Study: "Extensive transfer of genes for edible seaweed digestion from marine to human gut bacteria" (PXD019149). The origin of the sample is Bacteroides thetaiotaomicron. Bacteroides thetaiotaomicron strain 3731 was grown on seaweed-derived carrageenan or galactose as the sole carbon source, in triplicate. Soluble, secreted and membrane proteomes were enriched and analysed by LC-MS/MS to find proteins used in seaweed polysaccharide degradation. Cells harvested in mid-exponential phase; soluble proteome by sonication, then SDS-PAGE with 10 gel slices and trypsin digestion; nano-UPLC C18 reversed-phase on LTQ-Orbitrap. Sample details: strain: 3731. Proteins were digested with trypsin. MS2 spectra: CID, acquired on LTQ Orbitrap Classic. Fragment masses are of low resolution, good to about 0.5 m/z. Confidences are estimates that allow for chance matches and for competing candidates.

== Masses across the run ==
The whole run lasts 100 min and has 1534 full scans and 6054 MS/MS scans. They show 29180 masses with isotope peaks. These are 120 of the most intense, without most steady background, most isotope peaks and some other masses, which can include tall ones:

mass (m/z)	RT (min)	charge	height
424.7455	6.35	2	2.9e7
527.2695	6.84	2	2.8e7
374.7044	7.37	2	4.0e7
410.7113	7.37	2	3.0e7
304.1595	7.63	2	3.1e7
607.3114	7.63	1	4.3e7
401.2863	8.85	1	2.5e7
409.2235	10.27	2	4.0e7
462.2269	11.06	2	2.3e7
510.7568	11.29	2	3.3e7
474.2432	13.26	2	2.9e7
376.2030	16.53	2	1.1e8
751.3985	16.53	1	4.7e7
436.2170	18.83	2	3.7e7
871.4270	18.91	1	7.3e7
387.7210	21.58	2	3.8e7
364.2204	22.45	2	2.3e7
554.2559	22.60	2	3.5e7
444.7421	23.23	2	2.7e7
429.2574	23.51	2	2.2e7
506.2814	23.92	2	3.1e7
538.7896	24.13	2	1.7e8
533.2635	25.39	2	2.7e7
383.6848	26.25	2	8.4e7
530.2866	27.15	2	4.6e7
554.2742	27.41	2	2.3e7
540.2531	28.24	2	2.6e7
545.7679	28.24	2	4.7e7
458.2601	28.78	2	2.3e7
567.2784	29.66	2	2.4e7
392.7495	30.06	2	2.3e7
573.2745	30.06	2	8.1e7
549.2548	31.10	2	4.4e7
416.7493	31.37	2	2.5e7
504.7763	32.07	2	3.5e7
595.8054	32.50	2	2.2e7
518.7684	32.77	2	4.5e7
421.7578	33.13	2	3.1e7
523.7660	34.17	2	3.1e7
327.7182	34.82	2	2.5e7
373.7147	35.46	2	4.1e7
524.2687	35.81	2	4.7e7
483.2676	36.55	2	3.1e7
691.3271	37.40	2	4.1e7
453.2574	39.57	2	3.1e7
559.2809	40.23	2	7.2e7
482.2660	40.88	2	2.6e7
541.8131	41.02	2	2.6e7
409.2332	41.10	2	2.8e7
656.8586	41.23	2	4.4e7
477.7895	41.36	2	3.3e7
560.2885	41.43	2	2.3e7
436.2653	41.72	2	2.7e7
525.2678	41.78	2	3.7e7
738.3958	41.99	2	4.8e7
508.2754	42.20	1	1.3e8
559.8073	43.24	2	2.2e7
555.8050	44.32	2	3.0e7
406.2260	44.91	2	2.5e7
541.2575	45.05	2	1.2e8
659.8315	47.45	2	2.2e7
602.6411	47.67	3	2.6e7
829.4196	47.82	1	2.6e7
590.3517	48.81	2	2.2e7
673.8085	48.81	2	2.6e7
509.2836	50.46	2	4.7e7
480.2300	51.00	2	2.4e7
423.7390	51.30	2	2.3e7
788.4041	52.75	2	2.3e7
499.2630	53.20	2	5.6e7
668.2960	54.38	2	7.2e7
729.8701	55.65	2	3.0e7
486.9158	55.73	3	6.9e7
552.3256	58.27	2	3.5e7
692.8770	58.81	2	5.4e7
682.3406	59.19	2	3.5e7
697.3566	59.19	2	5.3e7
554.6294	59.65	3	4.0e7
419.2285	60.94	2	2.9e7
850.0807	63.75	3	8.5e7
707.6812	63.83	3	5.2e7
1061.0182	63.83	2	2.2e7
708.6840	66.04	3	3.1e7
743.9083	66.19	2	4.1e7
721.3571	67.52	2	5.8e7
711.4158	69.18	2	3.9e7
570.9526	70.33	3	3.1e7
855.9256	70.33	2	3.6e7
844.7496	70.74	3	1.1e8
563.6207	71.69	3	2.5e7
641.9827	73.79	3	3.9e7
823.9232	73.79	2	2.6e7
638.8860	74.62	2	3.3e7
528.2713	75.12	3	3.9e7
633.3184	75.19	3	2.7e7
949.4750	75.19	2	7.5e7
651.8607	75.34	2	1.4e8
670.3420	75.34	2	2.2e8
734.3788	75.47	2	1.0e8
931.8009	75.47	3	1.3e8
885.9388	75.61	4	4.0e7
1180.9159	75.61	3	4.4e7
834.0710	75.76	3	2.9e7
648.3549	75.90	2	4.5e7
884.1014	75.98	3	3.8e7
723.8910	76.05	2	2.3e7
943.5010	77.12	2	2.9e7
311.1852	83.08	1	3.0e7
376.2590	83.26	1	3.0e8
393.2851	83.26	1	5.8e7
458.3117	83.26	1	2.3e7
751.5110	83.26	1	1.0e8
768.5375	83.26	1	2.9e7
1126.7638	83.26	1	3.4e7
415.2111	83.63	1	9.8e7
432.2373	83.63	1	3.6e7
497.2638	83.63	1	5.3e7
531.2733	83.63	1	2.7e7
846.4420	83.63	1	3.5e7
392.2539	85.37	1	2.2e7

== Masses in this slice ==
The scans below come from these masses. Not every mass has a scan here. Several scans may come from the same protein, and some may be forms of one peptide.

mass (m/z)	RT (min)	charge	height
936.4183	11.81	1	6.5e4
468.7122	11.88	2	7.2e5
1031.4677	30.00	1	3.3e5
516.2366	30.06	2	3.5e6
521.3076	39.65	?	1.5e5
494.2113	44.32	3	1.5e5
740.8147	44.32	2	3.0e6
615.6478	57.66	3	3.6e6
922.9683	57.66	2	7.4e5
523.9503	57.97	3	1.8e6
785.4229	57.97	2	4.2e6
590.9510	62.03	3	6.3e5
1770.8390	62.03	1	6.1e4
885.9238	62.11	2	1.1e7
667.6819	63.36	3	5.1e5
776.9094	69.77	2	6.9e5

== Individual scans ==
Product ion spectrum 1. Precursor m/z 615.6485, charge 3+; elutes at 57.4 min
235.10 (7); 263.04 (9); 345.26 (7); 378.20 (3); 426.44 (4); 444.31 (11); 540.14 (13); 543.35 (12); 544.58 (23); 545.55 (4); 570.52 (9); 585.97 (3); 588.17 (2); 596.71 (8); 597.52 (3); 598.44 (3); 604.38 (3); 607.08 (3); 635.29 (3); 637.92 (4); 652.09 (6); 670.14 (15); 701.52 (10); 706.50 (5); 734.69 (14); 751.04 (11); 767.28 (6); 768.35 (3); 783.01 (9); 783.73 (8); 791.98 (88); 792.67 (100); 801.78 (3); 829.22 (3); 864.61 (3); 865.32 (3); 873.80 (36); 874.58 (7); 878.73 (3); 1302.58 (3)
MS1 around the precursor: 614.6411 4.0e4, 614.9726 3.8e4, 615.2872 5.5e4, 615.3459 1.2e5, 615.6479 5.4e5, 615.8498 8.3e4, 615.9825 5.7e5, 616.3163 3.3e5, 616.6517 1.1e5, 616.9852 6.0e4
Potential peptides: {"VYDEFIKEDYVVTPK": "firm"}
Protein: Uncharacterized protein (KHY35_06995, A0A943DTQ6)
Fragment annotation: 235.10 (a2) | 263.04 (b2) | 345.26 (y3) | 378.20 (b3) | 444.31 (y4) | 540.14 (y9++) | 543.35 (y5) | 570.52 (b9++) | 596.71 (y10++) | 652.09 (b10++) | 670.14 (y11++) | 701.52 (b11++) | 706.50 (y6) | 734.69 (y12++) | 751.04 (b12++) | 767.28 (b6) | 768.35 (b6 iso1) | 783.01 (y13-H2O++) | 791.98 (y13++) | 864.61 (y14-H2O++) | 873.80 (y14++) | 1302.58 (b10)

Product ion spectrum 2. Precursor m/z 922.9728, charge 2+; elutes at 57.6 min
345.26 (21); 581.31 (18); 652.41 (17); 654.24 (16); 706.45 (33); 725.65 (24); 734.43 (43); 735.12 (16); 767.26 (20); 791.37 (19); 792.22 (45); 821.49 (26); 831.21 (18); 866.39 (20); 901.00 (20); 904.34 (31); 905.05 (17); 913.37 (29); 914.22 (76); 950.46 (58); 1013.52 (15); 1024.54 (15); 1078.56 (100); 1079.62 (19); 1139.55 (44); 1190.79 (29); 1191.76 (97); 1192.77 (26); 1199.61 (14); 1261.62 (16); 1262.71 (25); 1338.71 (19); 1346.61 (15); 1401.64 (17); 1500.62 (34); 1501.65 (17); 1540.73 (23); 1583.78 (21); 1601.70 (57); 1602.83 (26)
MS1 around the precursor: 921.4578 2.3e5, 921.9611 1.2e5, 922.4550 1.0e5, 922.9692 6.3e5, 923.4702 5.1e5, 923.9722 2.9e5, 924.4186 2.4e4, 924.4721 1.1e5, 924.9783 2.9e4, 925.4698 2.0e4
Same neutral mass as scan 1, in a different charge state and at about the same time. The peaks in common include scan 1's b6, y3, y6, y12++ and y13++.
Potential peptides: {"VYDEFIKEDYVVTPK": "firm"}
Protein: Uncharacterized protein (KHY35_06995, A0A943DTQ6)
Fragment annotation: 345.26 (y3) | 654.24 (b5) | 706.45 (y6) | 725.65 (y12-H2O++) | 734.43 (y12++) | 767.26 (b6) | 792.22 (y13++) | 821.49 (y7) | 914.22 (parent-H2O++) | 950.46 (y8) | 1024.54 (b8) | 1078.56 (y9) | 1079.62 (y9 iso1) | 1139.55 (b9) | 1191.76 (y10) | 1192.77 (y10 iso1) | 1338.71 (y11) | 1401.64 (b11) | 1500.62 (b12) | 1501.65 (b12 iso1) | 1583.78 (b13-H2O) | 1601.70 (b13) | 1602.83 (b13 iso1)

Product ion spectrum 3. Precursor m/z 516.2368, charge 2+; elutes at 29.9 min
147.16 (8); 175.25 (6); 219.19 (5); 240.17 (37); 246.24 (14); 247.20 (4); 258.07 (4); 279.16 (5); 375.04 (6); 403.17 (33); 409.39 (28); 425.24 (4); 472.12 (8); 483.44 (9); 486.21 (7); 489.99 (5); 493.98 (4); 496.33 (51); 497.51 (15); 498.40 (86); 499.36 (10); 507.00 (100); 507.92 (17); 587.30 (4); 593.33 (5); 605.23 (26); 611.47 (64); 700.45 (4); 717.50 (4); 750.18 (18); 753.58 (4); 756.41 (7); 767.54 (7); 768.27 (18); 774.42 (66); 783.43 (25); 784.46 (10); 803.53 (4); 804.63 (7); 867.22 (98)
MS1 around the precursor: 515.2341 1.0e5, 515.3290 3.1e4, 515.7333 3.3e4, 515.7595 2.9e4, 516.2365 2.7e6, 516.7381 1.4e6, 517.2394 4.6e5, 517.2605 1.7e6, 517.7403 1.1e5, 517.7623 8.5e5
Potential peptides: {"EQYDSYVK": "firm"}
Protein: DUF4890 domain-containing protein (BatF92_02670, A0A679HEQ4)
Fragment annotation: 147.16 (y1) | 240.17 (b2-H2O) | 246.24 (y2) | 258.07 (b2) | 403.17 (b3-H2O) | 409.39 (y3) | 496.33 (y4) | 497.51 (y4 iso1) | 507.00 (parent-H2O++) | 593.33 (y5-H2O) | 605.23 (b5-H2O) | 611.47 (y5) | 756.41 (y6-H2O) | 768.27 (b6-H2O) | 774.42 (y6)

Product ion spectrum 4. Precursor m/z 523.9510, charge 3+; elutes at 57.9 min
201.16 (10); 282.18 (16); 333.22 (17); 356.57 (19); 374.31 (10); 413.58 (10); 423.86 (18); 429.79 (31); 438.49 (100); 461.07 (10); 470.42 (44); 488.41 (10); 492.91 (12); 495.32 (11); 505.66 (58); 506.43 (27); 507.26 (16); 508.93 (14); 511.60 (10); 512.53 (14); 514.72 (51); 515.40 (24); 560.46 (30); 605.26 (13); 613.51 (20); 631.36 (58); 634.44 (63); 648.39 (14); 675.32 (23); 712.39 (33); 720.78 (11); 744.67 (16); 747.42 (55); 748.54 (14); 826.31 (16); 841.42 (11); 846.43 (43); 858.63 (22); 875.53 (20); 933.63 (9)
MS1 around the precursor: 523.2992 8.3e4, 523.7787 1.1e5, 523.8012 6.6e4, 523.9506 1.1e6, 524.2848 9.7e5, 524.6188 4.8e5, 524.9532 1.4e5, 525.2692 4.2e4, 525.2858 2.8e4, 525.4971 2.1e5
Potential peptides: {"QQLQDVNLAWVQK": "firm"}
Protein: DUF4890 domain-containing protein (BatF92_02670, A0A679HEQ4)
Fragment annotation: 374.31 (y3) | 429.79 (y7++) | 470.42 (b8++) | 505.66 (b9++) | 560.46 (y4) | 613.51 (b5 or y5-H2O) | 631.36 (y5) | 648.39 (b11++ or y11-H2O++) | 712.39 (b6 or b12++) | 744.67 (y6) | 858.63 (y7)

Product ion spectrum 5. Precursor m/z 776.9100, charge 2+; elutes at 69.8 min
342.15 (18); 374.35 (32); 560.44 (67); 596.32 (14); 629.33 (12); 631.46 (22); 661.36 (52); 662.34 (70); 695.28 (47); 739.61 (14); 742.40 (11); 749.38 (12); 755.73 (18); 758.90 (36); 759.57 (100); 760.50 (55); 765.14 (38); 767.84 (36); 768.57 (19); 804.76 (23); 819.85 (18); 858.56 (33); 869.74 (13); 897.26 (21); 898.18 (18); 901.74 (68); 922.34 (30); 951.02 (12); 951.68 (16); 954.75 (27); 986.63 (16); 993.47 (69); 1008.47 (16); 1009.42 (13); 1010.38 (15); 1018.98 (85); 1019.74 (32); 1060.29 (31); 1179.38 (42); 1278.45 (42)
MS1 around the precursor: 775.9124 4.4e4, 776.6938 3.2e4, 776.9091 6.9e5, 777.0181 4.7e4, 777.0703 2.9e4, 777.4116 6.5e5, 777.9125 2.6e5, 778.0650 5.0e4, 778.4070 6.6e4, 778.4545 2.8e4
Compared with scan 4, the neutral mass is about 17.03 Da lighter. Recurring here: scan 4's y3, y4, y5 and y7.
Potential peptides: {"(pyro)-QQLQDVNLAWVQK": "firm"}
Protein: DUF4890 domain-containing protein (BatF92_02670, A0A679HEQ4)
Fragment annotation: 374.35 (y3) | 560.44 (y4) | 596.32 (b5) | 631.46 (y5) | 695.28 (b6) | 767.84 (parent-H2O++) | 858.56 (y7) | 922.34 (b8) | 993.47 (b9) | 1179.38 (b10) | 1278.45 (b11)

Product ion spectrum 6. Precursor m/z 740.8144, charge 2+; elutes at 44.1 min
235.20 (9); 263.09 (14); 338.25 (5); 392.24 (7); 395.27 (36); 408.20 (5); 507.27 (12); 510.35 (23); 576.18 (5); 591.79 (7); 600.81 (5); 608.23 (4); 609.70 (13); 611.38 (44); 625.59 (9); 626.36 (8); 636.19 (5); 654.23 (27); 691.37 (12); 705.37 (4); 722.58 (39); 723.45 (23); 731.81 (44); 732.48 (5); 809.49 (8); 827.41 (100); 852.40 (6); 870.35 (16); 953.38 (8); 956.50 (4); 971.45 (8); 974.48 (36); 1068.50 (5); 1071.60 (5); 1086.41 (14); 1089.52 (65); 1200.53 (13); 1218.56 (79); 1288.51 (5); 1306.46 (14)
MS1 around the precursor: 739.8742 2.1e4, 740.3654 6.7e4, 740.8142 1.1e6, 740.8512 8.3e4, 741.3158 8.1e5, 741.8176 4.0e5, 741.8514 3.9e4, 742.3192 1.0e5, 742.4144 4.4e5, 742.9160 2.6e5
Potential peptides: {"VYEDFSETDGYR": "firm"}
Protein: DUF488 family protein (GAN59_10515, A0A6I0SG32)
Fragment annotation: 235.20 (a2) | 263.09 (b2) | 338.25 (y2) | 392.24 (b3) | 395.27 (y3) | 507.27 (b4) | 510.35 (y4) | 600.81 (y10-H2O++) | 609.70 (y10++) | 611.38 (y5) | 636.19 (b5-H2O) | 654.23 (b5) | 691.37 (y11++) | 731.81 (parent-H2O++) | 809.49 (y7-H2O) | 827.41 (y7) | 852.40 (b7-H2O) | 870.35 (b7) | 953.38 (b8-H2O) | 956.50 (y8-H2O) | 971.45 (b8) | 974.48 (y8) | 1068.50 (b9-H2O) | 1071.60 (y9-H2O) | 1086.41 (b9) | 1089.52 (y9) | 1200.53 (y10-H2O) | 1218.56 (y10) | 1288.51 (b11-H2O) | 1306.46 (b11)

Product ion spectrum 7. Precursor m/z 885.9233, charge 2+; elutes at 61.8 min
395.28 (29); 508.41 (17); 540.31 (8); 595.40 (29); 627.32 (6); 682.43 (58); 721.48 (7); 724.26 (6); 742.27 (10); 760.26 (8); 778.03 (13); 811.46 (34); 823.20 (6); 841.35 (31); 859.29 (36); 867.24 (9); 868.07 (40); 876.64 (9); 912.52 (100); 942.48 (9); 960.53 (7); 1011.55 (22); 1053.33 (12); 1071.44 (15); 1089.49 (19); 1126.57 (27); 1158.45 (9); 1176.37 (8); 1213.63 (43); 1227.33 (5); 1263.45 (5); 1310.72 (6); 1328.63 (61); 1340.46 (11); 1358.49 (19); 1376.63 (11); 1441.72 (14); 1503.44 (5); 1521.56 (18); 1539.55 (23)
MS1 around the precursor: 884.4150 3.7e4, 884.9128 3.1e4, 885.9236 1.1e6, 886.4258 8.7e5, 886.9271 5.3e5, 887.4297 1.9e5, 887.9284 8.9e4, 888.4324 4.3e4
Potential peptides: {"ESLLDSDVTESSLYGR": "firm"}
Protein: Uncharacterized protein (KHY35_06995, A0A943DTQ6)
Fragment annotation: 395.28 (y3) | 508.41 (y4) | 540.31 (b5-H2O) | 595.40 (y5) | 627.32 (b6-H2O) | 682.43 (y6) | 721.48 (y13++) | 742.27 (b7-H2O) | 760.26 (b7) | 778.03 (y14++) | 811.46 (y7) | 841.35 (b8-H2O) | 859.29 (b8) | 912.52 (y8) | 942.48 (b9-H2O) | 960.53 (b9) | 1011.55 (y9) | 1071.44 (b10-H2O) | 1089.49 (b10) | 1126.57 (y10) | 1213.63 (y11) | 1263.45 (b12) | 1310.72 (y12-H2O) | 1328.63 (y12) | 1376.63 (b13) | 1441.72 (y13)

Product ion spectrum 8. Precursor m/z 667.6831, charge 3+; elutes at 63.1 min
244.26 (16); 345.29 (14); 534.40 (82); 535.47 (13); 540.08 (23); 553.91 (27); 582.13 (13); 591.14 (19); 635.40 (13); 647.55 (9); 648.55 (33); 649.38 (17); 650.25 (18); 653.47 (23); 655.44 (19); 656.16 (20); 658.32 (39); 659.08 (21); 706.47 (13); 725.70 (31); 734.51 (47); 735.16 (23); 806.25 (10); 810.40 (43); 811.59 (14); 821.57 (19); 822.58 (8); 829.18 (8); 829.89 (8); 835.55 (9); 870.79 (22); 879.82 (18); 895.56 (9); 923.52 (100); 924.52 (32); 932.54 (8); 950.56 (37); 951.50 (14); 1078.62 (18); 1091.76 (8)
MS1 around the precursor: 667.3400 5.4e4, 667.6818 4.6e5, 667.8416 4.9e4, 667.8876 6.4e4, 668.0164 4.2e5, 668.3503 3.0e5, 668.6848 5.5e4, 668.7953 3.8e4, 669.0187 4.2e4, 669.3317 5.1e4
Compared with scan 2, the neutral mass is about 156.10 Da heavier. Shared peaks include scan 2's y3, y6, y7, y8, y9 and y12++. Shifted by that mass: that scan's b5 to 810.40 (b6 here), b6 to 923.52 (b7 here).
Potential peptides: {"RVYDEFIKEDYVVTPK": "firm"}
Protein: Uncharacterized protein (KHY35_06995, A0A943DTQ6)
Fragment annotation: 244.26 (y2) | 345.29 (y3) | 534.40 (b4) | 535.47 (b4 iso1) | 540.08 (y9++) | 591.14 (b9++) | 635.40 (a5) | 648.55 (b10++) | 706.47 (y6) | 734.51 (y12++) | 810.40 (b6) | 811.59 (b6 iso1) | 821.57 (y7) | 822.58 (y7 iso1) | 829.18 (b13++) | 879.82 (b14++) | 895.56 (a7) | 923.52 (b7) | 924.52 (b7 iso1) | 932.54 (y8-H2O) | 950.56 (y8) | 951.50 (y8 iso1) | 1078.62 (y9)

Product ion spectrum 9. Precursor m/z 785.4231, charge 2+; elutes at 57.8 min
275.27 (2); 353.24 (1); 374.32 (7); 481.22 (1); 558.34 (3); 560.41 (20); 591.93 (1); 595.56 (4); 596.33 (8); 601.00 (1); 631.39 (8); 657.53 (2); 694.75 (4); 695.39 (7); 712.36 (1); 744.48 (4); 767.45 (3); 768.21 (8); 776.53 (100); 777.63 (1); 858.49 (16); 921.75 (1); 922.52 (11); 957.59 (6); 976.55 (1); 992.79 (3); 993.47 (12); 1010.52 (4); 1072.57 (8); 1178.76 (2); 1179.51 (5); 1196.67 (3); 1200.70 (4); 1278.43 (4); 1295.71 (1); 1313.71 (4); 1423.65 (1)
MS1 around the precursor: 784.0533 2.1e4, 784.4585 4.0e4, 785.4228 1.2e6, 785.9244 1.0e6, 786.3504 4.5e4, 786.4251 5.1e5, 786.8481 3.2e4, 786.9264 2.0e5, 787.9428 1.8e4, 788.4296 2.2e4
The same neutral mass as scan 4, at another charge and at about the same time. Recurring here: that scan's y3, y4, y5, y6 and y7.
Potential peptides: {"QQLQDVNLAWVQK": "firm"}
Protein: DUF4890 domain-containing protein (BatF92_02670, A0A679HEQ4)
Fragment annotation: 275.27 (y2) | 353.24 (b3-NH3) | 374.32 (y3) | 560.41 (y4) | 596.33 (b5-NH3) | 631.39 (y5) | 695.39 (b6-NH3) | 712.36 (b6) | 744.48 (y6) | 776.53 (parent-H2O++) | 858.49 (y7) | 922.52 (b8-NH3) | 957.59 (y8) | 993.47 (b9-NH3) | 1010.52 (b9) | 1072.57 (y9) | 1179.51 (b10-NH3) | 1196.67 (b10) | 1200.70 (y10) | 1313.71 (y11)

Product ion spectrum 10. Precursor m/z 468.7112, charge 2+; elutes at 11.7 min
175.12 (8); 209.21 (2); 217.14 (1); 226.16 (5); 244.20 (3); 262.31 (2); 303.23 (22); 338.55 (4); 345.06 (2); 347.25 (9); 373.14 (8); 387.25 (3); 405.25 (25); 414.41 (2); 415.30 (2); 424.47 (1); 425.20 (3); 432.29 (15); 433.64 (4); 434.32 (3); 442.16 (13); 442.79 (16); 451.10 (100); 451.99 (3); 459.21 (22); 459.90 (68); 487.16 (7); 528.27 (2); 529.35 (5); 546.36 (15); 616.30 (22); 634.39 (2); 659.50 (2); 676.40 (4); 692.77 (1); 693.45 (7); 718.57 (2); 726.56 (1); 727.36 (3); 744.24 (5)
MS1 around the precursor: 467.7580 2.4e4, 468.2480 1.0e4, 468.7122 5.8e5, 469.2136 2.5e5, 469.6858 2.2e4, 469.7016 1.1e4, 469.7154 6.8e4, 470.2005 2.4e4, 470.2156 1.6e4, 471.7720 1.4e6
Potential peptides: {"ENFNEQR": "firm"}
Protein: Uncharacterized protein (KHY35_06995, A0A943DTQ6)
Fragment annotation: 175.12 (y1) | 226.16 (b2-H2O) | 244.20 (b2) | 303.23 (y2) | 347.25 (y5++) | 373.14 (b3-H2O) | 414.41 (y3-H2O) | 432.29 (y3) | 459.90 (parent-H2O++) | 487.16 (b4-H2O) | 529.35 (y4-NH3) | 546.36 (y4) | 616.30 (b5-H2O) | 676.40 (y5-NH3) | 693.45 (y5)

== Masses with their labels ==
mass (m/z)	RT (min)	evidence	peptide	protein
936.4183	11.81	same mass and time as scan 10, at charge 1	ENFNEQR	Uncharacterized protein (A0A943DTQ6)
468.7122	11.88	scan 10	ENFNEQR	Uncharacterized protein (A0A943DTQ6)
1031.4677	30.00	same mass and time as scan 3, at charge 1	EQYDSYVK	DUF4890 domain-containing protein (A0A679HEQ4)
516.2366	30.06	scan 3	EQYDSYVK	DUF4890 domain-containing protein (A0A679HEQ4)
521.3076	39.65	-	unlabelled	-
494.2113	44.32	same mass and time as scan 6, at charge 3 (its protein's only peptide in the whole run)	VYEDFSETDGYR	DUF488 family protein (A0A6I0SG32) (rests on one peptide)
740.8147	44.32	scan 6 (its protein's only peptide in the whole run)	VYEDFSETDGYR	DUF488 family protein (A0A6I0SG32) (rests on one peptide)
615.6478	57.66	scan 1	VYDEFIKEDYVVTPK	Uncharacterized protein (A0A943DTQ6)
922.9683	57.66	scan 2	VYDEFIKEDYVVTPK	Uncharacterized protein (A0A943DTQ6)
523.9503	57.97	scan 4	QQLQDVNLAWVQK	DUF4890 domain-containing protein (A0A679HEQ4)
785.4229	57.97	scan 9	QQLQDVNLAWVQK	DUF4890 domain-containing protein (A0A679HEQ4)
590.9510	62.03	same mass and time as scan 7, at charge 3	ESLLDSDVTESSLYGR	Uncharacterized protein (A0A943DTQ6)
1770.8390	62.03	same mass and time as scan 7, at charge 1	ESLLDSDVTESSLYGR	Uncharacterized protein (A0A943DTQ6)
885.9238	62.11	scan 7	ESLLDSDVTESSLYGR	Uncharacterized protein (A0A943DTQ6)
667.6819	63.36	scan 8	RVYDEFIKEDYVVTPK	Uncharacterized protein (A0A943DTQ6)
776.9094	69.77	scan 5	(pyro)-QQLQDVNLAWVQK	DUF4890 domain-containing protein (A0A679HEQ4)

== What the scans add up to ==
- Scans 1, 2, 7, 8 and 10: 4 peptides of Uncharacterized protein (KHY35_06995, A0A943DTQ6). These scans cover residues 102-117, 138-144 and 155-170 of its 173 residues.
- Scans 3, 4, 5 and 9: 2 peptides of DUF4890 domain-containing protein (BatF92_02670, A0A679HEQ4). These scans cover residues 56-68 and 115-122 of its 143 residues.